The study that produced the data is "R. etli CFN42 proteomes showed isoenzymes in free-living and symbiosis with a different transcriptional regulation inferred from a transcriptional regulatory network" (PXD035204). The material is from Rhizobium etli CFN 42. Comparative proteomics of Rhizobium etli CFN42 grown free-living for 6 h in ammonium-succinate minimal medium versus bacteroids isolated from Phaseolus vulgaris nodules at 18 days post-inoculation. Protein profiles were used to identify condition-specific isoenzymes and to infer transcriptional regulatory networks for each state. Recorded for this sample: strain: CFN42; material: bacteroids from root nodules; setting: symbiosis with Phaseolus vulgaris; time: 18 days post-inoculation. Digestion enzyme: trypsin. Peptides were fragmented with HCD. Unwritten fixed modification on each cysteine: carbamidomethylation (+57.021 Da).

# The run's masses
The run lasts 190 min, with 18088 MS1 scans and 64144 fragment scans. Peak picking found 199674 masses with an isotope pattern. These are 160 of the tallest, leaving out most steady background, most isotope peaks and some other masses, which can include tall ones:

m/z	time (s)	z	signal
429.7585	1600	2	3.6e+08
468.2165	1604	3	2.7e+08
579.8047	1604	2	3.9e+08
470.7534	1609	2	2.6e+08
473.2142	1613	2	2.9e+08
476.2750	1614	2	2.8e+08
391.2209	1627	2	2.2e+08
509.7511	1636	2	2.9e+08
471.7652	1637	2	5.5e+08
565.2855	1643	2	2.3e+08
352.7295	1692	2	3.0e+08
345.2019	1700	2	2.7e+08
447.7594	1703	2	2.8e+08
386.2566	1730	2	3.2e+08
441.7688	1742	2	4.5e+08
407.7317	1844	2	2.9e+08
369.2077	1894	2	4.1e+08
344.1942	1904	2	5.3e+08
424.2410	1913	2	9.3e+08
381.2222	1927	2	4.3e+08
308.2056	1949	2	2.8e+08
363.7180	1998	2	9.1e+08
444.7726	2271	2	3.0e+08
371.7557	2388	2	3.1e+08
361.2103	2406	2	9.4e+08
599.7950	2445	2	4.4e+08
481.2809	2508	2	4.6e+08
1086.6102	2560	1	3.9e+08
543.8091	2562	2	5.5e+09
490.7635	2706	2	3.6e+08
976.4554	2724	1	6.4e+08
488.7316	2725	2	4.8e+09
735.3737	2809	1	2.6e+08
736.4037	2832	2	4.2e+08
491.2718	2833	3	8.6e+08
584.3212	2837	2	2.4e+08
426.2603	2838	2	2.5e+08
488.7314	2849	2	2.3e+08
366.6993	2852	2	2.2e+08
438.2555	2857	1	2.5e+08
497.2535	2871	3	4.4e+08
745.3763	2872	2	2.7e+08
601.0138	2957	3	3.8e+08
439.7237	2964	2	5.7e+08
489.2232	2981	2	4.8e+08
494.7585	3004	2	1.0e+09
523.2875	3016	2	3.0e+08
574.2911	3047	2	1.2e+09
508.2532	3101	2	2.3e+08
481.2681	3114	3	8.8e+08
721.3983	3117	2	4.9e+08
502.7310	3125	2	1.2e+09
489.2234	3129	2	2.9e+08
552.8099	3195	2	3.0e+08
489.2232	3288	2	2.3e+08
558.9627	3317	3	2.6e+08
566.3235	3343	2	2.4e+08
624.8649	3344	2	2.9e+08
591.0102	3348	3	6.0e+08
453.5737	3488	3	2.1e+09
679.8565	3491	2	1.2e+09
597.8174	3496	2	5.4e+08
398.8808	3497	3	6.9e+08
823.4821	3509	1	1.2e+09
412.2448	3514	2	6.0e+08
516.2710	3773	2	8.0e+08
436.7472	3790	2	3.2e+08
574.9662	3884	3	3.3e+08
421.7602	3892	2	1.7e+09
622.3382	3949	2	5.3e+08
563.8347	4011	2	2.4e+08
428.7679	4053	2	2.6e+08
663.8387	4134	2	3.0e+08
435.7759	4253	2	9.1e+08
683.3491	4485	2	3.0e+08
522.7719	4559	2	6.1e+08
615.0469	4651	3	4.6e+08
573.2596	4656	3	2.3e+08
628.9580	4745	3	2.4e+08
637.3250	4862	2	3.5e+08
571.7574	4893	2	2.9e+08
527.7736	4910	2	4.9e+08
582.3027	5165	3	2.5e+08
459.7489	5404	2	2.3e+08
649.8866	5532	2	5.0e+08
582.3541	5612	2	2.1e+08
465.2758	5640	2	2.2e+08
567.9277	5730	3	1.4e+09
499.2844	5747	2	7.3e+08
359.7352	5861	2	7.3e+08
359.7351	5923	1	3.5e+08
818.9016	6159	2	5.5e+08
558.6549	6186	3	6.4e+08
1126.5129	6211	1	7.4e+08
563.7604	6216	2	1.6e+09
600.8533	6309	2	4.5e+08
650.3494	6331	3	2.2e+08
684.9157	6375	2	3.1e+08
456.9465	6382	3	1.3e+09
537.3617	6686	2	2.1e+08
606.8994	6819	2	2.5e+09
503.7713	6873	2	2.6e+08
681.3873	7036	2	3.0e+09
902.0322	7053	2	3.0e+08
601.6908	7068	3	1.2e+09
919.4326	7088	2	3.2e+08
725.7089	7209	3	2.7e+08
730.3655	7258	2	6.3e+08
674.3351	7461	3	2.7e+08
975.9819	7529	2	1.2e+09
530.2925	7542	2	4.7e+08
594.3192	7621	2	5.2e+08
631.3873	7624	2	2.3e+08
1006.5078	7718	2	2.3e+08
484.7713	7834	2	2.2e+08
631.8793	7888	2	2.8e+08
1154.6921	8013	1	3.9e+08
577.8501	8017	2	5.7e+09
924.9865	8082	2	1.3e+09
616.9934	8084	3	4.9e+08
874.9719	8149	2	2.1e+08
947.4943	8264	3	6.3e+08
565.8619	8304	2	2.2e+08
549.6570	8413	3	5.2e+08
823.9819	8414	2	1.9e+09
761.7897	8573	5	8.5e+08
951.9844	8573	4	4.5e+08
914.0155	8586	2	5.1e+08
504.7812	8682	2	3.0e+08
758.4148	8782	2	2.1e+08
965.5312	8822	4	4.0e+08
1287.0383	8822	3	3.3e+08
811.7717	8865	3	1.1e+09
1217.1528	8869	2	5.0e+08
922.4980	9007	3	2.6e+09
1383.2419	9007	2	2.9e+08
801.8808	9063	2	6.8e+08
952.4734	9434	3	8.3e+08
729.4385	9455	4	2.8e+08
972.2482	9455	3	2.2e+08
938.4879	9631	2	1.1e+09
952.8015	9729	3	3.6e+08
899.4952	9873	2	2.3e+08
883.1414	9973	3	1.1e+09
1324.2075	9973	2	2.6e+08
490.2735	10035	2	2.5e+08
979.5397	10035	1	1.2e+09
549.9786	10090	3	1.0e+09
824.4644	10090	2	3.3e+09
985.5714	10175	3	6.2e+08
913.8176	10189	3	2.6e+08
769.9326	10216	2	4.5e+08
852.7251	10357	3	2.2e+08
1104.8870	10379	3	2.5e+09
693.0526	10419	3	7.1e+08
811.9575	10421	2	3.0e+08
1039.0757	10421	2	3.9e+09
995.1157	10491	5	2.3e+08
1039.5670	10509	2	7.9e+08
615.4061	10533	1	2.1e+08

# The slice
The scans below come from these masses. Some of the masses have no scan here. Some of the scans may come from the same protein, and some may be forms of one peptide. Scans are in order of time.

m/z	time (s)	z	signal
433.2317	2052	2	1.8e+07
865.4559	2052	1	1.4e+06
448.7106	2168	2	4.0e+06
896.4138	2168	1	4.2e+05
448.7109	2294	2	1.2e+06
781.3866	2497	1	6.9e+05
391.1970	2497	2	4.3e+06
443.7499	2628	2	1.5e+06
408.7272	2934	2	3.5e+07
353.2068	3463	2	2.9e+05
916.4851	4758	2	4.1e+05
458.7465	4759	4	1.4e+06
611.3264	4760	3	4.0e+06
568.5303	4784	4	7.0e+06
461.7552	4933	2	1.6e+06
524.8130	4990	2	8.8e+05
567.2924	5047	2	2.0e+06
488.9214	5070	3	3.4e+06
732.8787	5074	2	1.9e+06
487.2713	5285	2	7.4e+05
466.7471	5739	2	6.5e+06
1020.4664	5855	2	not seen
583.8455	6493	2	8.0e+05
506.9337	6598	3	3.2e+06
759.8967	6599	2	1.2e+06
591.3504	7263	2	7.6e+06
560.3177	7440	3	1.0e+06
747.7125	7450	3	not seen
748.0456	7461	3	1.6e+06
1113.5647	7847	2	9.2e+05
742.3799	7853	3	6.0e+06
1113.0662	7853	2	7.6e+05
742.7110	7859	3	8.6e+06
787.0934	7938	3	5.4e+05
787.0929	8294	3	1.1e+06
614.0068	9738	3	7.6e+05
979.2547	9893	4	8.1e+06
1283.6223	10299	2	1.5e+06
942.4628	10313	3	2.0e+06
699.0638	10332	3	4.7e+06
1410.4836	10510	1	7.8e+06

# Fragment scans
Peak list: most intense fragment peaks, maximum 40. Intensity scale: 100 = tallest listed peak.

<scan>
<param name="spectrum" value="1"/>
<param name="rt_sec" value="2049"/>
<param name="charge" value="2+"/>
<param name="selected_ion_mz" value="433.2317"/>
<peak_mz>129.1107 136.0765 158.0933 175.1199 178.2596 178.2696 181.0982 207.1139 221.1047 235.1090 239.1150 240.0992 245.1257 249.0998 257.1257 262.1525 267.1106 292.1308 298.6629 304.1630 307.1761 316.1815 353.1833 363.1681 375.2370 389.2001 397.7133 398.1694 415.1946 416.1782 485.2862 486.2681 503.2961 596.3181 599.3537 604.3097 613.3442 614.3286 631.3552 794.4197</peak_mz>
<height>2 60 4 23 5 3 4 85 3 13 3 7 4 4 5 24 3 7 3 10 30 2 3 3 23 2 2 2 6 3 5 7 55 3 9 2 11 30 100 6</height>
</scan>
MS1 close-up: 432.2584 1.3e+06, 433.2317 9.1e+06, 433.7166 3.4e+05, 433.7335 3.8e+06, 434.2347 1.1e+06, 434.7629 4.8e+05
Ions assigned: 631.3552 (y5), 207.1139 (a2), 136.0765 (immonium Y), 503.2961 (y4), 307.1761 (y5-H2O++), 614.3286 (y5-NH3), 262.1525 (y2), 375.2370 (y3), 175.1199 (y1), 235.1090 (b2), 613.3442 (y5-H2O), 292.1308 (int YQ), 486.2681 (y4-NH3), 794.4197 (y6), 257.1257 (int QQ), 485.2862 (y4-H2O), 158.0933 (y1-NH3), 245.1257 (y2-NH3), 363.1681 (b3), 389.2001 (y6-NH3++), 316.1815 (y5++), 604.3097 (b5), 397.7133 (y6++)
Sequence: AYQQLSR, 99%
Protein: Hypothetical conserved protein (RHE_PE00318, Q2K0V6)

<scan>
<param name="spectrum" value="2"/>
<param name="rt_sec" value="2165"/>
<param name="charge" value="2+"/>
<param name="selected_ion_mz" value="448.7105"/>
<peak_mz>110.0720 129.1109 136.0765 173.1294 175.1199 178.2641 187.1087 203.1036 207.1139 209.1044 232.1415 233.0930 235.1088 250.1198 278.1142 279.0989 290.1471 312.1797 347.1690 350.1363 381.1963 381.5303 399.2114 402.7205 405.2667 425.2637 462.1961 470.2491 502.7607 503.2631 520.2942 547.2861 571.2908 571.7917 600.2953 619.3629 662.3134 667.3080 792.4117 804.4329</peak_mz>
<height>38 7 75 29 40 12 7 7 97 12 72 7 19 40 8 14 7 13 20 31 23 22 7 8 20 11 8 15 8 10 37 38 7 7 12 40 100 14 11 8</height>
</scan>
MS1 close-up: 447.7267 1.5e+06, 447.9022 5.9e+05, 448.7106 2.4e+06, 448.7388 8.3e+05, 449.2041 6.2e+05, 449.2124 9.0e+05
Ions assigned: 662.3134 (y6), 207.1139 (a2), 136.0765 (immonium Y), 232.1415 (y2), 175.1199 (y1), 547.2861 (y5), 350.1363 (b3), 347.1690 (y3), 235.1088 (b2), 279.0989 (int YD)
Sequence: AYDVTN(deam)GR, 99%
Protein: Glucose dehydrogenase (Pyrroloquinoline-quinone) protein (gcd, Q2KAV9)

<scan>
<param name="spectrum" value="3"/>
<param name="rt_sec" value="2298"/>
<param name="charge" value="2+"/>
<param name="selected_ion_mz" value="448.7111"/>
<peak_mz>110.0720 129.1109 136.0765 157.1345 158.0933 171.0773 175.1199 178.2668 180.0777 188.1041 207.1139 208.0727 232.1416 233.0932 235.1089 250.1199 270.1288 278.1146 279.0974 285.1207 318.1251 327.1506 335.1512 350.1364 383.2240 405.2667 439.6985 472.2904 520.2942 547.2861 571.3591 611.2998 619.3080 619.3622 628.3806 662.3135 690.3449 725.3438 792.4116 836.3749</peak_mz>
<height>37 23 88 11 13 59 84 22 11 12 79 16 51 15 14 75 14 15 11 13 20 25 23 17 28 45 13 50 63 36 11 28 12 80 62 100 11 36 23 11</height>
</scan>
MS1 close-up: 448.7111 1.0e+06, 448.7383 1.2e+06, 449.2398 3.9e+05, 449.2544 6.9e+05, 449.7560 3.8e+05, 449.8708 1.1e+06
Same precursor as scan 2, but 2 min later. Recurring here: scan 2's b2, b3, y1, y2, y5 and y6.
Ions assigned: 662.3135 (y6), 136.0765 (immonium Y), 175.1199 (y1), 207.1139 (a2), 232.1416 (y2), 547.2861 (y5), 350.1364 (b3), 235.1089 (b2), 158.0933 (y1-NH3)
Sequence: AYDVTN(deam)GR, 95%
Protein: Glucose dehydrogenase (Pyrroloquinoline-quinone) protein (gcd, Q2KAV9)

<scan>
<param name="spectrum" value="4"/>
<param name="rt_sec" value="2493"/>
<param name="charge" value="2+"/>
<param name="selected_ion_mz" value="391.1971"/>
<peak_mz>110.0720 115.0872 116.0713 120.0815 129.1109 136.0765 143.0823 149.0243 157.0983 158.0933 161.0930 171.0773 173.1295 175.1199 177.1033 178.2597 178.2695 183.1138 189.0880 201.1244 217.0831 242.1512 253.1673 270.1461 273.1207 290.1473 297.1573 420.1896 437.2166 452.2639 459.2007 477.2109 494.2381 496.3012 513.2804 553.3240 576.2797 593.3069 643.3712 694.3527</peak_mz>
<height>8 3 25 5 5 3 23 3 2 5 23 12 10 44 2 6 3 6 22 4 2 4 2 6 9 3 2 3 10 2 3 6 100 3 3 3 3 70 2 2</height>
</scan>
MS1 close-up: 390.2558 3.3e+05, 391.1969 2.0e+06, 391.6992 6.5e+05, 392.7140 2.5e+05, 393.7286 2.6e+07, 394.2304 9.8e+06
Ions assigned: 494.2381 (y4), 593.3069 (y5), 175.1199 (y1), 161.0930 (a2), 189.0880 (b2), 171.0773 (b2-H2O), 173.1295 (int TV-CO), 437.2166 (y3), 273.1207 (y2-NH3), 477.2109 (y4-NH3), 270.1461 (b3-H2O), 183.1138 (int TV-H2O), 120.0815 (immonium F), 158.0933 (y1-NH3), 201.1244 (int TV), 290.1473 (y2), 576.2797 (y5-NH3), 420.1896 (y3-NH3), 694.3527 (y6), 297.1573 (y5++), 157.0983 (int VG)
Sequence: STVGFDR, 99%
Protein: Molecular chaperone small heat shock protein (ibpA, Q2K4A9)

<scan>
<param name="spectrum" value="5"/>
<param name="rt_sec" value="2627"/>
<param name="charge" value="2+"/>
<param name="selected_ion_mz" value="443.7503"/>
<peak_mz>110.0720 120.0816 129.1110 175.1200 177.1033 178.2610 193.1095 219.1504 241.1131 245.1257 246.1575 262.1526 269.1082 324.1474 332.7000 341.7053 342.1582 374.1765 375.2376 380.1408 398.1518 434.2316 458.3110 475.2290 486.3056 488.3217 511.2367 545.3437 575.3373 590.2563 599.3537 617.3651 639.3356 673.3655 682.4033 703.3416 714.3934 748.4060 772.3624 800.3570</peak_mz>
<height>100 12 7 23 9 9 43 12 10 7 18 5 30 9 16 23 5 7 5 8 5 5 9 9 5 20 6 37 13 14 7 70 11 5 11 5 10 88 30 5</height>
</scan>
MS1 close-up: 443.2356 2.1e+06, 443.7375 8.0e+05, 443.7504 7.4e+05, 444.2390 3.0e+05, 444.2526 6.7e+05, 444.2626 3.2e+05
Ions assigned: 110.0720 (immonium H), 545.3437 (y5), 341.7053 (y6++), 175.1200 (y1), 332.7000 (y6-H2O++), 120.0816 (immonium F), 682.4033 (y6), 177.1033 (a2), 458.3110 (y4), 324.1474 (b3-H2O), 342.1582 (b3)
Sequence: GFHSVALR, 99%
Protein: Probable dioxygenase protein (RHE_CH03241, Q2K581)
Another precursor seems to contribute: HMELISR/2 at m/z 443.24, with 262.1526 (y2), 269.1082 (b2), 375.2376 (y3), 398.1518 (b3), 488.3217 (y4), 511.2367 (b4), 617.3651 (y5), 748.4060 (y6)

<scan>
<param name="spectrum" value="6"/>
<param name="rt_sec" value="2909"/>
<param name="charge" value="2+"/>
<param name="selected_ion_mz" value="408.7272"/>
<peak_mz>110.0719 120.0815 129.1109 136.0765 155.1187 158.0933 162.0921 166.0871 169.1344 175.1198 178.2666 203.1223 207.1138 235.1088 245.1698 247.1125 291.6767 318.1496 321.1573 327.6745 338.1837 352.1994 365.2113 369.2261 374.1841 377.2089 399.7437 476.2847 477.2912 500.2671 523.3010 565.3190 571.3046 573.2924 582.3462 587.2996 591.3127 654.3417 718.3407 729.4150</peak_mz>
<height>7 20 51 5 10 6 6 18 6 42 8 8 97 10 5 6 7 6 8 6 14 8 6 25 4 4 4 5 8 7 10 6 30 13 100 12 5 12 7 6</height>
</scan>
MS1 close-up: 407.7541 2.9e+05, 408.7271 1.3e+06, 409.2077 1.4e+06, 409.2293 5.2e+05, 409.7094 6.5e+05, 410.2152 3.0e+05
Ions assigned: no ion series assigned
Sequence: unidentified
A peptide near this m/z would explain some peaks: VM(ox)AMPPR/2 at m/z 409.21, with 175.1198 (y1), 247.1125 (b2), 318.1496 (b3), 369.2261 (y3), 500.2671 (y4), 571.3046 (y5), 718.3407 (y6)

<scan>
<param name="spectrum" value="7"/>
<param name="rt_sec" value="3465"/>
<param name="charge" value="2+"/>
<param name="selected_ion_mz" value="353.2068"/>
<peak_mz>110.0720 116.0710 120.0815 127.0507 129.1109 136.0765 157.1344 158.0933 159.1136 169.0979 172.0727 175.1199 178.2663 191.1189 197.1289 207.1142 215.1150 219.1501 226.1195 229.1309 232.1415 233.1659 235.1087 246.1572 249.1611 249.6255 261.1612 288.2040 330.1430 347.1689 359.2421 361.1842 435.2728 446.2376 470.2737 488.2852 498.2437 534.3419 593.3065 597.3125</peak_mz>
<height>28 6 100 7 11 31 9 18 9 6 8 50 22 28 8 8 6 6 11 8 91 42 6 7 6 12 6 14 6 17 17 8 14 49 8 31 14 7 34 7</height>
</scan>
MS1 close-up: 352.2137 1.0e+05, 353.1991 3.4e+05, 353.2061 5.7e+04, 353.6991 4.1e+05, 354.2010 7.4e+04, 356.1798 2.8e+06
Ions assigned: 120.0815 (immonium F), 175.1199 (y1), 191.1189 (a2), 158.0933 (y1-NH3), 347.1689 (b4), 359.2421 (y3), 229.1309 (y2-NH3), 470.2737 (y5-NH3), 246.1572 (y2)
Sequence: AFAGLAR, 25%
Protein: AraC family transcriptional regulator protein (NXC12_PE00855, A0AAN1BNI4), if the peptide is right

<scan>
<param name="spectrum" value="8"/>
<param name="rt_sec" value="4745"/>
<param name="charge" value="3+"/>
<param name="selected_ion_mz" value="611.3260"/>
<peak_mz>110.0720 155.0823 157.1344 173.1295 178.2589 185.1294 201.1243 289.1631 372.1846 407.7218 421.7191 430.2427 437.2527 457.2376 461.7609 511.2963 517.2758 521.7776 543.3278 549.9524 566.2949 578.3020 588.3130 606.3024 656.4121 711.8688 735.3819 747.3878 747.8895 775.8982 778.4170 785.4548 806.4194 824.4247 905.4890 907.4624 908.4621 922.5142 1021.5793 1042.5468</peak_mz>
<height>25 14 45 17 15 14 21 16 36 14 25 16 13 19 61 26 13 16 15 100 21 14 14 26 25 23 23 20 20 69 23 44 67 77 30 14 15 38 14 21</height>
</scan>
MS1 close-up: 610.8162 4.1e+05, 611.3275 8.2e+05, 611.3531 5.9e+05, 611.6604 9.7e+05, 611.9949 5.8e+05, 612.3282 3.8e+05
Ions assigned: 549.9524 (y16+++), 824.4247 (y16++), 775.8982 (y15++), 806.4194 (y7), 157.1344 (a2), 905.4890 (y8), 110.0720 (immonium H), 735.3819 (y6), 711.8688 (y13++), 1042.5468 (y9), 747.8895 (y14++ isotope), 747.3878 (y14++), 289.1631 (y2), 521.7776 (y9++), 155.0823 (int PG), 185.1294 (b2), 588.3130 (y5), 517.2758 (y4)
Sequence: ALPGAGSVHHVAFAVENR, 99%
Protein: Probable dioxygenase protein (RHE_CH03241, Q2K581)
Another precursor seems to contribute: SIVHEIIGTPR/2 at m/z 611.35, with 201.1243 (b2), 430.2427 (y4), 437.2527 (b4), 543.3278 (y5), 566.2949 (b5), 656.4121 (y6), 785.4548 (y7), 922.5142 (y8), 1021.5793 (y9)

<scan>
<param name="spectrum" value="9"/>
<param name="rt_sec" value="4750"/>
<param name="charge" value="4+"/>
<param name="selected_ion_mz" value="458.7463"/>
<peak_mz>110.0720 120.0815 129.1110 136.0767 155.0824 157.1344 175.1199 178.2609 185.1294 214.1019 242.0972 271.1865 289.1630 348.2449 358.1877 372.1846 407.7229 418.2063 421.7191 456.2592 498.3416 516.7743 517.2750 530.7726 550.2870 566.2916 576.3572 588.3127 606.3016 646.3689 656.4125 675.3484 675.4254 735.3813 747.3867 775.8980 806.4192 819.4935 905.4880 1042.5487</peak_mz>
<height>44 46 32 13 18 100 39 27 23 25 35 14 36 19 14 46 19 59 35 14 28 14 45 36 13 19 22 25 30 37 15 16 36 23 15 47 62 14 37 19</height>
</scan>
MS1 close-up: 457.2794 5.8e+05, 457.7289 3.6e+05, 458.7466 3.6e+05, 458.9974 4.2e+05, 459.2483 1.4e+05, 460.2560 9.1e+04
Same neutral mass as scan 8, at another charge and at about the same time. The peaks in common include scan 8's y4, y5, y6, y7, y8, y9, y14++ and y15++.
Ions assigned: 157.1344 (a2), 806.4192 (y7), 418.2063 (y3), 775.8980 (y15++), 120.0815 (immonium F), 517.2750 (y4), 110.0720 (immonium H), 175.1199 (y1), 905.4880 (y8), 289.1630 (y2), 588.3127 (y5), 735.3813 (y6), 185.1294 (b2), 1042.5487 (y9), 155.0824 (int PG), 747.3867 (y14++)
Sequence: ALPGAGSVHHVAFAVENR, 99%
Protein: Probable dioxygenase protein (RHE_CH03241, Q2K581)

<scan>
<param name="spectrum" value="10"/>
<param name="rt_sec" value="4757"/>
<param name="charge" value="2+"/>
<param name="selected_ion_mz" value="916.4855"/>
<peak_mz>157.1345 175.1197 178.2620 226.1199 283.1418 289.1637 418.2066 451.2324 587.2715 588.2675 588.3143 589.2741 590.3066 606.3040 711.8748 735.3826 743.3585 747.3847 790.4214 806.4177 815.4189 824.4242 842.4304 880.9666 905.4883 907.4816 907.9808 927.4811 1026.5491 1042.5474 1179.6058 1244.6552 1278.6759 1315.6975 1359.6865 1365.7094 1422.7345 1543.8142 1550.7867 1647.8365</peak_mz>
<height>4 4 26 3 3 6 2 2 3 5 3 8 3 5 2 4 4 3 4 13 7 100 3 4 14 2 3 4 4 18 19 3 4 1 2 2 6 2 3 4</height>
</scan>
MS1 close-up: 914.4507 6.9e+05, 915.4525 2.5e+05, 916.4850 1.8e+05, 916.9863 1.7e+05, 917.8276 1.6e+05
Same neutral mass as scan 8, at another charge and at about the same time. Shared peaks include scan 8's y5, y6, y7, y8, y9, y13++, y14++ and y16++.
Ions assigned: 824.4242 (y16++), 1179.6058 (y10), 1042.5474 (y9), 905.4883 (y8), 806.4177 (y7), 815.4189 (y16-H2O++), 1422.7345 (y13), 289.1637 (y2), 157.1345 (a2), 1647.8365 (y16), 927.4811 (b10), 735.3826 (y6), 790.4214 (b9), 1278.6759 (y11), 1026.5491 (b11), 880.9666 (y17++), 175.1197 (y1), 747.3847 (y14++), 226.1199 (int PGA), 907.9808 (prec-NH3++), 588.3143 (y5), 283.1418 (int PGAG), 1550.7867 (y15), 590.3066 (y10++), 1244.6552 (b13), 711.8748 (y13++), 418.2066 (y3), 907.4816 (prec-H2O++), 1365.7094 (y12), 1543.8142 (b16), 1315.6975 (b14)
Sequence: ALPGAGSVHHVAFAVENR, 99%
Protein: Probable dioxygenase protein (RHE_CH03241, Q2K581)

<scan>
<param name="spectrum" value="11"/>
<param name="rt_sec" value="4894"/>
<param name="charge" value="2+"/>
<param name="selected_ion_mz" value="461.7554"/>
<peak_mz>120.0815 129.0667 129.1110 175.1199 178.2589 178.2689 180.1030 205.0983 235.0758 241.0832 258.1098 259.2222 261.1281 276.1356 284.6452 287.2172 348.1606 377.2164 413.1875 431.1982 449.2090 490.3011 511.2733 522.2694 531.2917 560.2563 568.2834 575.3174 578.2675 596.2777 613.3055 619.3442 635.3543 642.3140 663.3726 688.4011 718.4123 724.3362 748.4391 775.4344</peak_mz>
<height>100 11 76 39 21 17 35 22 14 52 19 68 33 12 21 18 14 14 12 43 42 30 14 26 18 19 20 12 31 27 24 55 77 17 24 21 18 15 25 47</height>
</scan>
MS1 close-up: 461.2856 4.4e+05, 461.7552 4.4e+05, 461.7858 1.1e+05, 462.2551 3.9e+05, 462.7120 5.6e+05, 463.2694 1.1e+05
Ions assigned: 120.0815 (immonium F), 619.3442 (y5), 775.4344 (y7), 175.1199 (y1), 490.3011 (y4), 205.0983 (b2), 718.4123 (y6), 377.2164 (y3)
Sequence: FGVEITTR, 99%
Protein: Probable FAD-dependent oxidoreductase protein (RHE_CH00898, Q2KBS7)

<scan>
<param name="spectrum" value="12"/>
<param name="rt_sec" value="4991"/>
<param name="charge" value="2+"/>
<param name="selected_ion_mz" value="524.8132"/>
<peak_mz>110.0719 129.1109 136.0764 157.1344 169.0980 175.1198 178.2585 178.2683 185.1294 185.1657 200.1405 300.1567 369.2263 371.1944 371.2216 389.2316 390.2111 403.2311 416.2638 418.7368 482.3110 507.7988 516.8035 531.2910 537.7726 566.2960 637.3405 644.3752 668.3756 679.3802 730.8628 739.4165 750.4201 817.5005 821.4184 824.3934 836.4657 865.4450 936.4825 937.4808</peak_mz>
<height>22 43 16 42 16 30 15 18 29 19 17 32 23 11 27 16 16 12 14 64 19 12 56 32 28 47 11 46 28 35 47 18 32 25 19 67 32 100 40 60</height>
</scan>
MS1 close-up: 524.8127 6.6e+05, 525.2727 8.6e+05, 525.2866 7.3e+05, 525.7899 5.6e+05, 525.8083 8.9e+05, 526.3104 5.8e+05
Ions assigned: 418.7368 (y8++), 836.4657 (y8), 175.1198 (y1), 668.3756 (y6), 369.2263 (y3), 185.1657 (a2), 482.3110 (y4), 739.4165 (y7)
Sequence: LVPAADIPPR, 95%
Protein: Glucose dehydrogenase (Pyrroloquinoline-quinone) protein (gcd, Q2KAV9)
Another precursor seems to contribute: LADALYVER/2 at m/z 525.29, with 185.1294 (b2), 300.1567 (b3), 371.1944 (b4), 403.2311 (y3), 566.2960 (y4), 679.3802 (y5), 750.4201 (y6), 865.4450 (y7), 936.4825 (y8)

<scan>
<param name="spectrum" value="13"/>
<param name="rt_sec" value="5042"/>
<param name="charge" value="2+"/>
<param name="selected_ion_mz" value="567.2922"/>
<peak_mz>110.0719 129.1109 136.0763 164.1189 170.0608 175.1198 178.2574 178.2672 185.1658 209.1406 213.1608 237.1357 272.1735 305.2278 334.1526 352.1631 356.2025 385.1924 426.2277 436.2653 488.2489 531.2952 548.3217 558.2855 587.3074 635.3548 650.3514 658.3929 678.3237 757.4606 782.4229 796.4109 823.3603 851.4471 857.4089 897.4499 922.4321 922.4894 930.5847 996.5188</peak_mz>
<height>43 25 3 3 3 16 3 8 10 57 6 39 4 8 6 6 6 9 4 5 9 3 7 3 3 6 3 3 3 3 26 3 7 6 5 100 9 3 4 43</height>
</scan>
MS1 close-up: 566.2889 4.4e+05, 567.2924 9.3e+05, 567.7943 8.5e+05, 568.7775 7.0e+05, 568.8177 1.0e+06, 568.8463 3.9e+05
Ions assigned: 897.4499 (y7), 209.1406 (a2), 996.5188 (y8), 110.0719 (immonium H), 237.1357 (b2), 782.4229 (y6), 175.1198 (y1), 548.3217 (y4), 352.1631 (b3), 635.3548 (y5), 334.1526 (b3-H2O), 531.2952 (y4-NH3), 136.0763 (immonium Y), 558.2855 (prec-H2O++)
Sequence: HVDFSPLYR, 99%
Protein: Molecular chaperone small heat shock protein (ibpA, Q2K4A9)

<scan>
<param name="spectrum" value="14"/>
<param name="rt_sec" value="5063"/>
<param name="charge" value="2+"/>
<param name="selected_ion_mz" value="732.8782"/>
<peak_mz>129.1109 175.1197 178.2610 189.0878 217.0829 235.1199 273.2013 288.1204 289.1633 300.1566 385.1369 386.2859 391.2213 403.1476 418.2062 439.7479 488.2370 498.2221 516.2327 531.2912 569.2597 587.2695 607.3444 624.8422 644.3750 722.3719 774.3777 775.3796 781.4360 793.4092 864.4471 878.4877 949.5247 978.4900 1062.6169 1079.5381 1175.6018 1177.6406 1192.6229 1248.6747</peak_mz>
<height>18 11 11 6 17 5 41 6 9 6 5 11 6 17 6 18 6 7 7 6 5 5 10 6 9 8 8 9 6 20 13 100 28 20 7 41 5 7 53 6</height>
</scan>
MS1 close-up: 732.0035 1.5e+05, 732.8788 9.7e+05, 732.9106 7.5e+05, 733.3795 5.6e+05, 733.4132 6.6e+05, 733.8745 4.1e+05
Ions assigned: 878.4877 (y7), 949.5247 (y8), 439.7479 (y7++), 403.1476 (b4), 217.0829 (b2), 175.1197 (y1), 644.3750 (y5), 289.1633 (y2), 1177.6406 (y10), 1062.6169 (y9), 516.2327 (b5), 498.2221 (b5-H2O), 391.2213 (y6++), 531.2912 (y4), 1248.6747 (y11), 488.2370 (a5), 418.2062 (y3), 624.8422 (y11++), 288.1204 (b3), 189.0878 (a2), 300.1566 (int ADL), 781.4360 (y6), 385.1369 (b4-H2O), 587.2695 (b6), 569.2597 (b6-H2O), 235.1199 (int PH)
Sequence: SEADLAPHLIENR, 99%
Protein: Probable FAD-dependent oxidoreductase protein (RHE_CH00898, Q2KBS7)

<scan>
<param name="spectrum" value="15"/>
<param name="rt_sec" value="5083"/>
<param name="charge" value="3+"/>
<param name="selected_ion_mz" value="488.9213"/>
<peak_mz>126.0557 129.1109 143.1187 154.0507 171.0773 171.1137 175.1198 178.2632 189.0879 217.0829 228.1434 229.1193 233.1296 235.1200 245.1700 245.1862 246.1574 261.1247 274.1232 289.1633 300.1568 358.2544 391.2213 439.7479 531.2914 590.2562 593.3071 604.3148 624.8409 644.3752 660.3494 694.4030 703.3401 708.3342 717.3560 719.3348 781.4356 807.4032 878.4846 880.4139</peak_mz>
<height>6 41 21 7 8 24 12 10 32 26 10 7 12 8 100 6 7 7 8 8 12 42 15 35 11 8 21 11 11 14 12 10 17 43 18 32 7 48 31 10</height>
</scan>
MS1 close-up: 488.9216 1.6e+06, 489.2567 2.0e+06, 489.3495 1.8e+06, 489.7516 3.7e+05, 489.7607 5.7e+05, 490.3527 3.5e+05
Same neutral mass as scan 14, in a different charge state and at about the same time. Shared peaks include that scan's y2, y4, y5, y6, y6++, y7, y7++ and y11++.
Ions assigned: 439.7479 (y7++), 189.0879 (a2), 878.4846 (y7), 217.0829 (b2), 391.2213 (y6++), 644.3752 (y5), 175.1198 (y1), 300.1568 (int ADL), 624.8409 (y11++), 531.2914 (y4), 289.1633 (y2), 781.4356 (y6)
Sequence: SEADLAPHLIENR, 99%
Protein: Probable FAD-dependent oxidoreductase protein (RHE_CH00898, Q2KBS7)

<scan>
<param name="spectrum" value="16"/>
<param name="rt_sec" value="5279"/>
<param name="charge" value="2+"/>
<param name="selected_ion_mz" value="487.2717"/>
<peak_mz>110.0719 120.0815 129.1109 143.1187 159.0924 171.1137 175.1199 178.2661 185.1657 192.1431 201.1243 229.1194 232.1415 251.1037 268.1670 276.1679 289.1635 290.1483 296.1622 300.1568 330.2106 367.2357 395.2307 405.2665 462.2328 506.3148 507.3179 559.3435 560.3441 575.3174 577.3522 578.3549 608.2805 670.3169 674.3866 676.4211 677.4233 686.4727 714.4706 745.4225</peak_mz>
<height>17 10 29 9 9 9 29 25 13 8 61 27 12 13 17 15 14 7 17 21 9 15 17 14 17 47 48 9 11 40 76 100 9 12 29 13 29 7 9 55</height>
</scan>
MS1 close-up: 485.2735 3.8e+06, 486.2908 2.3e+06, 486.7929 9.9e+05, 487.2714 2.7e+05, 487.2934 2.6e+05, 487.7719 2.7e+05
Ions assigned: 201.1243 (a2), 745.4225 (y7), 575.3174 (y5), 674.3866 (y6), 175.1199 (y1), 229.1194 (b2), 300.1568 (b3), 462.2328 (y4)
Sequence: DIAVLSAER, 99%
Protein: Probable transcriptional regulator protein, LacI family (RHE_CH02362, Q2K7P4)

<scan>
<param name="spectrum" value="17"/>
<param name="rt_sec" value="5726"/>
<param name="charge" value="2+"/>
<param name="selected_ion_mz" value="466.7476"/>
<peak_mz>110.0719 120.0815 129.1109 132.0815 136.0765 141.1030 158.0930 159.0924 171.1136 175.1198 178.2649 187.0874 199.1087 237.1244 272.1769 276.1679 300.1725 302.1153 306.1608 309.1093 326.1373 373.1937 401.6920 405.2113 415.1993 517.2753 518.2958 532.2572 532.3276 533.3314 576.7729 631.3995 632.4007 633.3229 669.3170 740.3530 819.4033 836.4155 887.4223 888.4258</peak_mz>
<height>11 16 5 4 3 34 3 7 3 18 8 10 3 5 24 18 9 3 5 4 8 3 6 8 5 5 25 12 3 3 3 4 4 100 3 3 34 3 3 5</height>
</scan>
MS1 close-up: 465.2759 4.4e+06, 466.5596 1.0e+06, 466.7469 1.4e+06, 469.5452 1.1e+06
Ions assigned: 633.3229 (y5), 819.4033 (y6), 518.2958 (y4), 272.1769 (a2), 276.1679 (y2), 175.1198 (y1), 300.1725 (b2), 405.2113 (y3), 159.0924 (immonium W), 401.6920 (y6-NH3++), 415.1993 (b3), 158.0930 (y1-NH3), 302.1153 (int WD)
Sequence: LWDIETR, 99%
Protein: Phosphoribosylaminoimidazole-succinocarboxamide synthase (purC-1, A0AAN1BFX8)
Another precursor seems to contribute: FPTYFAHPEMR/3 at m/z 465.89, with 306.1608 (y2), 532.2572 (y4), 669.3170 (y5), 740.3530 (y6), 887.4223 (y7)

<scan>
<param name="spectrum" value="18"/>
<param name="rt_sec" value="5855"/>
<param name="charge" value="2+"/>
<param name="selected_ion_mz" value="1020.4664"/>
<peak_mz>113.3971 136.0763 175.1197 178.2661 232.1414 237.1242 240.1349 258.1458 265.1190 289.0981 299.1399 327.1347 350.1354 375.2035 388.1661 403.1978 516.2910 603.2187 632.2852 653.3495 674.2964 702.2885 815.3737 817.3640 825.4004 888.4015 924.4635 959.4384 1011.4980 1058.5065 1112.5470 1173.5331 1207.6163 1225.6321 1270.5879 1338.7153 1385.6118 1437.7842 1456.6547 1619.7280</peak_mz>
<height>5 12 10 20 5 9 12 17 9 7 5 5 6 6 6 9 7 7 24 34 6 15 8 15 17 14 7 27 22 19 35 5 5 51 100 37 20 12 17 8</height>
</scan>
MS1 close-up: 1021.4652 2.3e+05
Ions assigned: 1270.5879 (y12), 959.4384 (y9), 632.2852 (y5), 1385.6118 (y13), 1058.5065 (y10), 1456.6547 (y14), 258.1458 (b3), 817.3640 (y7), 888.4015 (y8), 240.1349 (b3-H2O), 136.0763 (immonium Y), 175.1197 (y1), 403.1978 (b4-H2O), 237.1242 (int TY-CO), 265.1190 (int TY), 1619.7280 (y15), 350.1354 (int YAD), 375.2035 (y3), 1173.5331 (y11), 299.1399 (int YY-CO), 327.1347 (int YY)
Sequence: GVTYYADPDVAAGQPCAER, 99%
Protein: Glucose dehydrogenase (Pyrroloquinoline-quinone) protein (gcd, Q2KAV9)

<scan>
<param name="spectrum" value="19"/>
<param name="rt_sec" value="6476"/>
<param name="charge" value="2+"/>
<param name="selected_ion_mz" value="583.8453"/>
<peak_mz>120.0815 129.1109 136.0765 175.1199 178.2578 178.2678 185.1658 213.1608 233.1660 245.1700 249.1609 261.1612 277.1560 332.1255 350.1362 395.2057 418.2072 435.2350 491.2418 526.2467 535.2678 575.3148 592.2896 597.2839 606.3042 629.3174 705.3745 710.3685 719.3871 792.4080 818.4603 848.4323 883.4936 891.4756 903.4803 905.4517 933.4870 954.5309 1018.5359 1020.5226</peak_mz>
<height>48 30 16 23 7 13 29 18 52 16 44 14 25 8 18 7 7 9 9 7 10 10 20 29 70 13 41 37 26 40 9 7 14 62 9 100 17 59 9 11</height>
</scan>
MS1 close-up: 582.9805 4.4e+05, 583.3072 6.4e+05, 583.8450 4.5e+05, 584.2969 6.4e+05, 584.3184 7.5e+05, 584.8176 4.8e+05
Ions assigned: no ion series assigned
Sequence: no peptide assigned
A peptide near this m/z would explain some peaks: FSDLVASMAAR/2 at m/z 584.30, with 175.1199 (y1), 350.1362 (b3), 535.2678 (y5), 606.3042 (y6), 705.3745 (y7), 818.4603 (y8), 933.4870 (y9)

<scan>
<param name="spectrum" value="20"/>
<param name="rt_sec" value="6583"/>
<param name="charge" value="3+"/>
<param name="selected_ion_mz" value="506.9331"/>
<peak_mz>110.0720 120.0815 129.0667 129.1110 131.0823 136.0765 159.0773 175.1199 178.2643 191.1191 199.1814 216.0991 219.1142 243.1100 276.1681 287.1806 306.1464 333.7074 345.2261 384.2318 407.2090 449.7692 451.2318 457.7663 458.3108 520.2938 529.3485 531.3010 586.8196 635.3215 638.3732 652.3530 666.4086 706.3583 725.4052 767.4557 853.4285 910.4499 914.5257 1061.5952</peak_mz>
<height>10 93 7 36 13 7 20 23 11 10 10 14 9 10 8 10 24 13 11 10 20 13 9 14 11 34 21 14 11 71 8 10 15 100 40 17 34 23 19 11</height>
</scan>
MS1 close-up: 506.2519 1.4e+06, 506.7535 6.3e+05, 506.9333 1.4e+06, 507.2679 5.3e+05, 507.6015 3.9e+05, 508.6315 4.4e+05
Ions assigned: 120.0815 (immonium F), 175.1199 (y1), 529.3485 (y5), 914.5257 (y8), 767.4557 (y7), 666.4086 (y6), 457.7663 (y8++), 216.0991 (b2), 531.3010 (y9++), 333.7074 (y6++), 1061.5952 (y9), 586.8196 (y10-NH3++), 345.2261 (y3), 458.3108 (y4), 110.0720 (immonium H), 652.3530 (y11++), 384.2318 (y7++)
Sequence: TNNQFFTHALGLR, 99%
Protein: Probable dioxygenase protein (RHE_CH03241, Q2K581)
Another precursor seems to contribute: TGFADLMTR/2 at m/z 506.25, with 159.0773 (b2), 276.1681 (y2), 306.1464 (b3), 407.2090 (y3), 520.2938 (y4), 635.3215 (y5), 706.3583 (y6), 853.4285 (y7), 910.4499 (y8)

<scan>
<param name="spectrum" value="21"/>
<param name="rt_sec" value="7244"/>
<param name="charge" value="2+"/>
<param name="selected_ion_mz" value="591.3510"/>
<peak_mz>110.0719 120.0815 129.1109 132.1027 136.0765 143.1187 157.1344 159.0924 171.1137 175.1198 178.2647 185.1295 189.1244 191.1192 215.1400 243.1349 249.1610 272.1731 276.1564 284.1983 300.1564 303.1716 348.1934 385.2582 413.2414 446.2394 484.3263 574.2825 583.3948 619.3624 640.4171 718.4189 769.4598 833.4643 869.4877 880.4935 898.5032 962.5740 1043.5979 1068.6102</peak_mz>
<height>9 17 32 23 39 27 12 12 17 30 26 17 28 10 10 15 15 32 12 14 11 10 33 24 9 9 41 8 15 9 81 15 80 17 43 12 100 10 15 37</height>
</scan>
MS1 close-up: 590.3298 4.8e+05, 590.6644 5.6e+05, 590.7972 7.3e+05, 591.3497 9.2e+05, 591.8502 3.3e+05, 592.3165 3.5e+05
Ions assigned: 898.5032 (y8), 640.4171 (y6), 769.4598 (y7), 484.3263 (y4), 1068.6102 (y10), 272.1731 (y2), 175.1198 (y1), 143.1187 (a2), 385.2582 (y3), 171.1137 (b2), 243.1349 (int IE), 583.3948 (y5), 284.1983 (b3), 880.4935 (y8-H2O), 300.1564 (int GIE), 215.1400 (int IE-CO), 413.2414 (b4)
Sequence: LGIEEGVVLPR, 99%
Protein: Phosphoribosylaminoimidazole-succinocarboxamide synthase (purC-1, A0AAN1BFX8)

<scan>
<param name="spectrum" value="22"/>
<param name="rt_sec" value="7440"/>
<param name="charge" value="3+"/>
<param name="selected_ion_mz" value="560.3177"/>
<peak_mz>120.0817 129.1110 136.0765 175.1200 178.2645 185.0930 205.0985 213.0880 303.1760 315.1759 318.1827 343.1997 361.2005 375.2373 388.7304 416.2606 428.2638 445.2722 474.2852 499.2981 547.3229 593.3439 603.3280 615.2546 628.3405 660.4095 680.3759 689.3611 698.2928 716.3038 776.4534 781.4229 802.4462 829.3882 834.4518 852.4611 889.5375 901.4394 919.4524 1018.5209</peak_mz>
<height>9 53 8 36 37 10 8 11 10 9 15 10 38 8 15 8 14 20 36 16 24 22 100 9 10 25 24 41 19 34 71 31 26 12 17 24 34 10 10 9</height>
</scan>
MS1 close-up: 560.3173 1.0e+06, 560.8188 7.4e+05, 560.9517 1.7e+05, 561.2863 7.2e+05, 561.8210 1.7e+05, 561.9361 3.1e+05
Ions assigned: 175.1200 (y1), 660.4095 (y6), 547.3229 (y5), 901.4394 (b9-H2O), 919.4524 (b9), 1018.5209 (b10), 120.0817 (immonium F)
Sequence: RPGFMTGATVLSTALR with an M+1 precursor, 65%
Protein: Probable transcriptional regulator protein, LacI family (RHE_CH02362, Q2K7P4), if the peptide is right

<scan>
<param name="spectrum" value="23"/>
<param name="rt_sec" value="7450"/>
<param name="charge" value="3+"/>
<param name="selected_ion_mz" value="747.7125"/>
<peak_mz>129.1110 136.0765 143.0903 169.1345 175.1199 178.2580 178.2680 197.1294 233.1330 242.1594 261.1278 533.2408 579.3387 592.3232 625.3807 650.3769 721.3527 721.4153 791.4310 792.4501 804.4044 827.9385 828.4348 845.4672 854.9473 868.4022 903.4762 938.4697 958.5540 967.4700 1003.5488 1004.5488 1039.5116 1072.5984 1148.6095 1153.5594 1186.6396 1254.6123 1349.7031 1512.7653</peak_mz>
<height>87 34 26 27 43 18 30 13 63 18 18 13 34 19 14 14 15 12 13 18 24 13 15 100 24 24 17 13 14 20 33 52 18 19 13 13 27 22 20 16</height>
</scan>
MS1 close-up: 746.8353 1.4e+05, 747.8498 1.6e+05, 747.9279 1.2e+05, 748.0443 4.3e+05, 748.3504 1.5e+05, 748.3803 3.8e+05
Ions assigned: 845.4672 (y7), 233.1330 (a2), 175.1199 (y1), 136.0765 (immonium Y), 1186.6396 (y10), 854.9473 (y14++), 1349.7031 (y11), 1072.5984 (y9), 261.1278 (b2), 1512.7653 (y12), 828.4348 (y7-NH3), 958.5540 (y8), 625.3807 (y5), 197.1294 (b2-CH4SO), 533.2408 (b5)
Sequence: M(ox)IGNTPVYYNNIGYSHLLR, 99%
Protein: Hypothetical conserved protein (RHE_PE00318, Q2K0V6)

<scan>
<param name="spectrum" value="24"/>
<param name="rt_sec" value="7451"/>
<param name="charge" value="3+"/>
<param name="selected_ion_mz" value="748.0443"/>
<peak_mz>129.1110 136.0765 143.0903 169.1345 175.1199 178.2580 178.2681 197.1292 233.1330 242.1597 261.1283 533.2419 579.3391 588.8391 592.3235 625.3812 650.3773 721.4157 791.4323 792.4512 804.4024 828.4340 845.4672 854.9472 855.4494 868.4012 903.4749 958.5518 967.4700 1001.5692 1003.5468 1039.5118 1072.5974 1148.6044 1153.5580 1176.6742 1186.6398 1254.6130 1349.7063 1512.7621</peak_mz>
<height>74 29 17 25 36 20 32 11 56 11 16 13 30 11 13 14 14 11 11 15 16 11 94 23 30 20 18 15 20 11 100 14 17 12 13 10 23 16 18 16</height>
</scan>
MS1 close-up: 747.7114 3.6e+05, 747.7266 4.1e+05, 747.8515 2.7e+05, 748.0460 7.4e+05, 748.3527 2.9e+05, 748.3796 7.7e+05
Ions assigned: 845.4672 (y7), 233.1330 (a2), 175.1199 (y1), 855.4494 (y14++ isotope), 136.0765 (immonium Y), 1186.6398 (y10), 854.9472 (y14++), 1349.7063 (y11), 1072.5974 (y9), 261.1283 (b2), 1512.7621 (y12), 958.5518 (y8), 625.3812 (y5), 533.2419 (b5), 197.1292 (b2-CH4SO), 828.4340 (y7-NH3)
Sequence: M(ox)IGNTPVYYNNIGYSHLLR with an M+1 precursor, 99%
Protein: Hypothetical conserved protein (RHE_PE00318, Q2K0V6)

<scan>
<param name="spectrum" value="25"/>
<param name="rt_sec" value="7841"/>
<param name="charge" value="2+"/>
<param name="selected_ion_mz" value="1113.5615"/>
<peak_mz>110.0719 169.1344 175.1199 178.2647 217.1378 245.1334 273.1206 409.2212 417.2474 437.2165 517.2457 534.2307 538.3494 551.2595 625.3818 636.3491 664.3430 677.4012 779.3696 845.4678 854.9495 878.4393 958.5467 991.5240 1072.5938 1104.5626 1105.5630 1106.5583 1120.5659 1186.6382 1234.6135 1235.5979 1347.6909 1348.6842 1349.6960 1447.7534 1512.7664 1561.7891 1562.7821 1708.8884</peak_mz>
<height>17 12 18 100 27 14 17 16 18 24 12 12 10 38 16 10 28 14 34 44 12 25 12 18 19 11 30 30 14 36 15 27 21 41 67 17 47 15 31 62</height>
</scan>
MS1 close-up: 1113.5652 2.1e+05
Ions assigned: 1349.6960 (y11), 1708.8884 (y14), 1512.7664 (y12), 845.4678 (y7), 1186.6382 (y10), 217.1378 (a2), 1072.5938 (y9), 175.1199 (y1), 273.1206 (int GNT), 110.0719 (immonium H), 625.3818 (y5), 245.1334 (b2), 958.5467 (y8), 854.9495 (y14++), 517.2457 (b5), 1104.5626 (prec-NH3++), 538.3494 (y4)
Sequence: MIGNTPVYYNNIGYSHLLR with an M+1 precursor, 85%
Protein: Hypothetical conserved protein (RHE_PE00318, Q2K0V6)

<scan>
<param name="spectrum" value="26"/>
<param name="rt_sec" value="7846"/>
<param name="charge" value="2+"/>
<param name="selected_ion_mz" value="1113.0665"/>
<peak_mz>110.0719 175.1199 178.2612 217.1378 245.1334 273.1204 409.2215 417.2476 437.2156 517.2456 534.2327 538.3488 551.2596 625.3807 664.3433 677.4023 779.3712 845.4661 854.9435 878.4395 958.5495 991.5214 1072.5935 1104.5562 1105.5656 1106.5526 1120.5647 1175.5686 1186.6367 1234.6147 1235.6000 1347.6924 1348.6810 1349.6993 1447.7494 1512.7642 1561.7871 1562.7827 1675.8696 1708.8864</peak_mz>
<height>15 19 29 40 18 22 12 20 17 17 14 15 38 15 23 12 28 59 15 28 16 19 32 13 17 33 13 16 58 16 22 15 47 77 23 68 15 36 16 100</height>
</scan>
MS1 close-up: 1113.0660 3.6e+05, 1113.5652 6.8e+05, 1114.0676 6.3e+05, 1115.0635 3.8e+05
Relative to scan 23, this peptide measures about 16.00 Da lighter. Recurring here: scan 23's y5, y7, y8, y9, y10, y11, y12 and y14++. Shifted by that mass: that scan's b2 to 245.1334, b5 to 517.2456.
Ions assigned: 1708.8864 (y14), 1349.6993 (y11), 1512.7642 (y12), 845.4661 (y7), 1186.6367 (y10), 217.1378 (a2), 1072.5935 (y9), 273.1204 (int GNT), 175.1199 (y1), 245.1334 (b2), 517.2456 (b5), 958.5495 (y8), 854.9435 (y14++), 538.3488 (y4), 625.3807 (y5), 110.0719 (immonium H), 1104.5562 (prec-NH3++)
Sequence: MIGNTPVYYNNIGYSHLLR, 99%
Protein: Hypothetical conserved protein (RHE_PE00318, Q2K0V6)

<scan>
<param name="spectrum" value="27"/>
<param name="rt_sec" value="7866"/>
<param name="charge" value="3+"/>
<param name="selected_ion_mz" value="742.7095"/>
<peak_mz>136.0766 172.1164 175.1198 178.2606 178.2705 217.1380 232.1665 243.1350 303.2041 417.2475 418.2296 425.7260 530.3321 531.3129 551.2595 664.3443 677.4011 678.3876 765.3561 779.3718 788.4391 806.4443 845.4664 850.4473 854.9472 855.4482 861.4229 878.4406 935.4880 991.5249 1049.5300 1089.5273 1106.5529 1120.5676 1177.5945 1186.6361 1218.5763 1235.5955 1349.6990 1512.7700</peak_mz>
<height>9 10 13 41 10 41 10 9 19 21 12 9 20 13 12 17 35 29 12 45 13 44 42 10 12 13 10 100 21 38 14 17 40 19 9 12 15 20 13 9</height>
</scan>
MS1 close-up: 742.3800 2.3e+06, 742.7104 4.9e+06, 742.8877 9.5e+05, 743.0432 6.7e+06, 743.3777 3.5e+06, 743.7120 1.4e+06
Against scan 26, the neutral mass is about 0.99 Da heavier. The peaks in common include scan 26's y1, y7, y10, y11, y12 and y14++.
Ions assigned: 845.4664 (y7), 217.1380 (a2), 855.4482 (y14++ isotope), 1349.6990 (y11), 175.1198 (y1), 788.4391 (y6), 1186.6361 (y10), 854.9472 (y14++), 136.0766 (immonium Y), 1512.7700 (y12)
Sequence: MIGN(deam)TPVYYNNIGYSHLLR, 85%; alternatively MIGNTPVYYNNIGYSHLLR with an M+1 precursor, 5%
Either deamidation, or the instrument picked a heavier isotope.
Protein: Hypothetical conserved protein (RHE_PE00318, Q2K0V6)

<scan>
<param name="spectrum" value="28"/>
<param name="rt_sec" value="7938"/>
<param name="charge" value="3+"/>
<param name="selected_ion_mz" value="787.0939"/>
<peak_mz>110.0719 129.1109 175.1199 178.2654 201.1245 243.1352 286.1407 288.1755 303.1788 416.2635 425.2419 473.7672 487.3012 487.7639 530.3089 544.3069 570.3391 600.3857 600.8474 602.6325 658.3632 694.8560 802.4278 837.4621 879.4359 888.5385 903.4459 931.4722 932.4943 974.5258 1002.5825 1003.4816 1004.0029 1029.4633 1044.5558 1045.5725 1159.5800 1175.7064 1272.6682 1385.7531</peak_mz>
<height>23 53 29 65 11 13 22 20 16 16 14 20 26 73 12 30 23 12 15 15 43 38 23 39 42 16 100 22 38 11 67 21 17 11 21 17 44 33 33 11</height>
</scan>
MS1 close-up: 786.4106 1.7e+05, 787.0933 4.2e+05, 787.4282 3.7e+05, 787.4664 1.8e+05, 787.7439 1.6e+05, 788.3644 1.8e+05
Ions assigned: 903.4459 (y17-NH3++), 487.7639 (b10++), 1159.5800 (y10), 658.3632 (b13++), 837.4621 (b9), 1272.6682 (y11), 544.3069 (b11++), 175.1199 (y1), 110.0719 (immonium H), 570.3391 (y5), 802.4278 (y7), 931.4722 (y8), 1044.5558 (y9), 600.8474 (b12++), 243.1352 (int LE), 1385.7531 (y12), 974.5258 (b10)
Sequence: LIRPGGN(deam)GAHLIDLETMPNIAR, 70%
Protein: Probable dioxygenase protein (RHE_CH03241, Q2K581), if the peptide is right

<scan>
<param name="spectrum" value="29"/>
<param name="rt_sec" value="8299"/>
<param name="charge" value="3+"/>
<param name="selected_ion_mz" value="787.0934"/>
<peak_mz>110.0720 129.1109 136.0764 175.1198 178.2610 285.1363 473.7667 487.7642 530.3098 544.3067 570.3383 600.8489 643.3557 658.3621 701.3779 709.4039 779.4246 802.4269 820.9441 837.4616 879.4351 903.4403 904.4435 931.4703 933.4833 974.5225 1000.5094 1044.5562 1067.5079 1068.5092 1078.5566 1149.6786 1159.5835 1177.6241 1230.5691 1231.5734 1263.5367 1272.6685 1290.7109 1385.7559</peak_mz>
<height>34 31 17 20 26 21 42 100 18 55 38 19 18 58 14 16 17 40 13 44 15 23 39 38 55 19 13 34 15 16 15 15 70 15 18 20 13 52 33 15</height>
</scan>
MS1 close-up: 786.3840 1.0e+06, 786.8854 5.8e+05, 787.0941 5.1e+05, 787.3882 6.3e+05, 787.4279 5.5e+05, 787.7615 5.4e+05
Ions assigned: 487.7642 (b10++), 1159.5835 (y10), 658.3621 (b13++), 544.3067 (b11++), 1272.6685 (y11), 837.4616 (b9), 802.4269 (y7), 570.3383 (y5), 931.4703 (y8), 1044.5562 (y9), 110.0720 (immonium H), 175.1198 (y1), 600.8489 (b12++), 974.5225 (b10), 779.4246 (b15++), 709.4039 (b7), 1385.7559 (y12), 701.3779 (y6), 820.9441 (b16-H2O++)
Sequence: LIRPGGN(deam)GAHLIDLETMPNIAR, 90%
Protein: Probable dioxygenase protein (RHE_CH03241, Q2K581)

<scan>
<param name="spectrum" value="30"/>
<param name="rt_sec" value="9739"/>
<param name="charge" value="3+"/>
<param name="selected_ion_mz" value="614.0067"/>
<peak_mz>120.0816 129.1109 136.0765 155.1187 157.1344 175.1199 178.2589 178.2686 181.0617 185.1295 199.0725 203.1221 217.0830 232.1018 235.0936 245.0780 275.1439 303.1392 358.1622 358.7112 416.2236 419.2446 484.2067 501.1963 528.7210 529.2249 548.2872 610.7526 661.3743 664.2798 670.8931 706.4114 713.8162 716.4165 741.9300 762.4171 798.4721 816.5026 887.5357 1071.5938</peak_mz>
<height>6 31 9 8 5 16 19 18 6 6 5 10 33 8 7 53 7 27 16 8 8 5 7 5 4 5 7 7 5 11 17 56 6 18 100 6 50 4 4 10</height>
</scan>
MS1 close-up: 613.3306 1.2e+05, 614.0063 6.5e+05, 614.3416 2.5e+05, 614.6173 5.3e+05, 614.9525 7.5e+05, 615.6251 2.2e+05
Ions assigned: 741.9300 (y13++), 706.4114 (y12++), 245.0780 (b2), 798.4721 (y14++), 217.0830 (a2), 670.8931 (y11++), 175.1199 (y1), 358.1622 (b3), 1071.5938 (y9), 548.2872 (y4), 185.1295 (int LA), 661.3743 (y5), 419.2446 (y3), 157.1344 (int LA-CO)
Sequence: DELAAIRPAIEIELMR, 99%
Protein: Probable FAD-dependent oxidoreductase protein (RHE_CH00898, Q2KBS7)

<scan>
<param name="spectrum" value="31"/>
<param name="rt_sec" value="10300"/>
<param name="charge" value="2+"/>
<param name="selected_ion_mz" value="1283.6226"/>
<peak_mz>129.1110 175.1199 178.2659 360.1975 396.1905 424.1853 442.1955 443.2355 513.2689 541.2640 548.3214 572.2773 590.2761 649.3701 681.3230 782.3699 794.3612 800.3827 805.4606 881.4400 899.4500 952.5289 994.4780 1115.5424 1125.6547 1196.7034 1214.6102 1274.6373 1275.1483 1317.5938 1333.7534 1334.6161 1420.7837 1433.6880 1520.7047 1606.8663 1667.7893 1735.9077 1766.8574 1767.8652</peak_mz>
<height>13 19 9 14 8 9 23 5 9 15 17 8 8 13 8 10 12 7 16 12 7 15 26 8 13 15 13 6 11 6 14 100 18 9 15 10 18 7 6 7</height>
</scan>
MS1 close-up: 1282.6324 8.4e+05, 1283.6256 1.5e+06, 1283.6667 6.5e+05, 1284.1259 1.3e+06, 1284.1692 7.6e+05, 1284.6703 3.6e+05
Ions assigned: 1334.6161 (y11), 994.4780 (y8), 442.1955 (b5), 175.1199 (y1), 1667.7893 (y14), 541.2640 (b6), 1214.6102 (b13-H2O), 794.3612 (y6), 881.4400 (b10-H2O), 782.3699 (b9-H2O), 513.2689 (a6), 1433.6880 (y12), 424.1853 (b5-H2O), 681.3230 (b8-H2O), 590.2761 (y4), 1115.5424 (b12-H2O), 800.3827 (b9), 899.4500 (b10), 1767.8652 (y15 isotope), 1317.5938 (y11-NH3), 1766.8574 (y15)
Sequence: PGTGEVGTTVFSVPQDSLGFWNDR, 90%
Protein: Probable dioxygenase protein (RHE_CH03241, Q2K581)

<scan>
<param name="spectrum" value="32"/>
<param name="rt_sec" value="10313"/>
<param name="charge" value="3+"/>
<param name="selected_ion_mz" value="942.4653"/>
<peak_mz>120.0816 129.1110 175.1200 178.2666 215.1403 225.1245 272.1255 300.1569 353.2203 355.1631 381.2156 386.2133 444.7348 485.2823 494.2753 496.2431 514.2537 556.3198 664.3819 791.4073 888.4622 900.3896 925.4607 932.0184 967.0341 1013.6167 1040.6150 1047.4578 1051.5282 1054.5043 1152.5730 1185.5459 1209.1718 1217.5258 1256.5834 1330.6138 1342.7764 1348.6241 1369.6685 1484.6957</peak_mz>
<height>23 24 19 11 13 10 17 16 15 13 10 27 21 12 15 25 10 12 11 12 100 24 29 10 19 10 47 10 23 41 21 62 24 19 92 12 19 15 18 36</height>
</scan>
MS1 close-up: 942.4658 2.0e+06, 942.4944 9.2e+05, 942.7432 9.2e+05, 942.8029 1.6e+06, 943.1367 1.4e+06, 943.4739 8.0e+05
Ions assigned: 888.4622 (y7), 120.0816 (immonium F), 1051.5282 (y8), 444.7348 (y7++), 1152.5730 (y9), 175.1200 (y1), 355.1631 (int QPE), 791.4073 (y6)
Sequence: LFTMLDSLAQPEQAQTYPPYNIER, 60%
Protein: Molecular chaperone small heat shock protein (ibpA, Q2K4A9), if the peptide is right
Another precursor seems to contribute: ELGVDIAMECTGIFTAR/2 at m/z 941.96, with 300.1569 (b3), 494.2753 (y4), 514.2537 (b5), 664.3819 (y6), 925.4607 (y8), 1054.5043 (y9), 1185.5459 (y10), 1256.5834 (y11), 1369.6685 (y12), 1484.6957 (y13)

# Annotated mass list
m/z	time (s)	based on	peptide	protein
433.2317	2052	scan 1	AYQQLSR	Hypothetical conserved protein (Q2K0V6)
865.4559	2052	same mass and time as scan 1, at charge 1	AYQQLSR	Hypothetical conserved protein (Q2K0V6)
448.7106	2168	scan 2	AYDVTN(deam)GR	gcd
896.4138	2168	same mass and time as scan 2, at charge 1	AYDVTN(deam)GR	gcd
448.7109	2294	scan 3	AYDVTN(deam)GR	gcd
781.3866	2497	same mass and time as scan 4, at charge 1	STVGFDR	ibpA
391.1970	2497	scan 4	STVGFDR	ibpA
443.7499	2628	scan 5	GFHSVALR	Probable dioxygenase protein (Q2K581)
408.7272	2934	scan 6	not assigned	-
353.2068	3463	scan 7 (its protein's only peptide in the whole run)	AFAGLAR (only a guess)	AraC family transcriptional regulator protein (A0AAN1BNI4), if the peptide is right (rests on one peptide)
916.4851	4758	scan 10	ALPGAGSVHHVAFAVENR	Probable dioxygenase protein (Q2K581)
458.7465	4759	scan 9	ALPGAGSVHHVAFAVENR	Probable dioxygenase protein (Q2K581)
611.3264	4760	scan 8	ALPGAGSVHHVAFAVENR	Probable dioxygenase protein (Q2K581)
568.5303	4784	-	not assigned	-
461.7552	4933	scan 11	FGVEITTR	Probable FAD-dependent oxidoreductase protein (Q2KBS7)
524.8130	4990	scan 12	LVPAADIPPR	gcd
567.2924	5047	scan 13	HVDFSPLYR	ibpA
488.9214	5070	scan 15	SEADLAPHLIENR	Probable FAD-dependent oxidoreductase protein (Q2KBS7)
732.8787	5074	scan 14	SEADLAPHLIENR	Probable FAD-dependent oxidoreductase protein (Q2KBS7)
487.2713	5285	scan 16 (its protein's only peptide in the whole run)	DIAVLSAER	Probable transcriptional regulator protein, LacI family (Q2K7P4) (rests on one peptide)
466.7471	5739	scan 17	LWDIETR	purC-1
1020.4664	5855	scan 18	GVTYYADPDVAAGQPCAER	gcd
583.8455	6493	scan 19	not assigned	-
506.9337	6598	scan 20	TNNQFFTHALGLR	Probable dioxygenase protein (Q2K581)
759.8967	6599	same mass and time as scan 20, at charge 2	TNNQFFTHALGLR	Probable dioxygenase protein (Q2K581)
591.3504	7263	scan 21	LGIEEGVVLPR	purC-1
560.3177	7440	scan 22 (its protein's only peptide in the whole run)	RPGFMTGATVLSTALR with an M+1 precursor (uncertain)	Probable transcriptional regulator protein, LacI family (Q2K7P4), if the peptide is right (rests on one peptide)
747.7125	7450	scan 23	M(ox)IGNTPVYYNNIGYSHLLR	Hypothetical conserved protein (Q2K0V6)
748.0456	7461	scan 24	M(ox)IGNTPVYYNNIGYSHLLR with an M+1 precursor	Hypothetical conserved protein (Q2K0V6)
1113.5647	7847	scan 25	MIGNTPVYYNNIGYSHLLR with an M+1 precursor	Hypothetical conserved protein (Q2K0V6)
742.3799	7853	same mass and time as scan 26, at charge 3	MIGNTPVYYNNIGYSHLLR	Hypothetical conserved protein (Q2K0V6)
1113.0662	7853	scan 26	MIGNTPVYYNNIGYSHLLR	Hypothetical conserved protein (Q2K0V6)
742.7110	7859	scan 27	MIGN(deam)TPVYYNNIGYSHLLR	Hypothetical conserved protein (Q2K0V6)
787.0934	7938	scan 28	LIRPGGN(deam)GAHLIDLETMPNIAR (uncertain)	Probable dioxygenase protein (Q2K581), if the peptide is right
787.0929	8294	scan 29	LIRPGGN(deam)GAHLIDLETMPNIAR	Probable dioxygenase protein (Q2K581)
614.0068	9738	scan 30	DELAAIRPAIEIELMR	Probable FAD-dependent oxidoreductase protein (Q2KBS7)
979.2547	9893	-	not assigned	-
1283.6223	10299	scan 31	PGTGEVGTTVFSVPQDSLGFWNDR	Probable dioxygenase protein (Q2K581)
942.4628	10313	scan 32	LFTMLDSLAQPEQAQTYPPYNIER (uncertain)	ibpA, if the peptide is right
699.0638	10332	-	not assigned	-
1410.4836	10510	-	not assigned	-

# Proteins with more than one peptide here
- Scans 1, 23, 24, 25, 26 and 27: 2 peptides of Hypothetical conserved protein (RHE_PE00318, Q2K0V6). These scans cover residues 108-133 of its 172 residues.
- Scans 2, 3, 12 and 18: 3 peptides of Glucose dehydrogenase (Pyrroloquinoline-quinone) protein (gcd, Q2KAV9). These scans cover residues 265-283, 611-620 and 721-728 of its 779 residues.
- Scans 4 and 13: 2 peptides of Molecular chaperone small heat shock protein (ibpA, Q2K4A9). These scans cover residues 3-18 of its 156 residues. Scan 32 may belong here too.
- Scans 5, 8, 9, 10, 20, 29 and 31: 5 peptides of Probable dioxygenase protein (RHE_CH03241, Q2K581). These scans cover residues 20-32, 74-97, 153-160 and 188-227 of its 310 residues. Scan 28 may belong here too.
- Scans 11, 14, 15 and 30: 3 peptides of Probable FAD-dependent oxidoreductase protein (RHE_CH00898, Q2KBS7). These scans cover residues 25-37, 262-269 and 440-455 of its 477 residues.
- Scans 17 and 21: 2 peptides of Phosphoribosylaminoimidazole-succinocarboxamide synthase (purC-1, A0AAN1BFX8). These scans cover residues 105-115 and 204-210 of its 254 residues.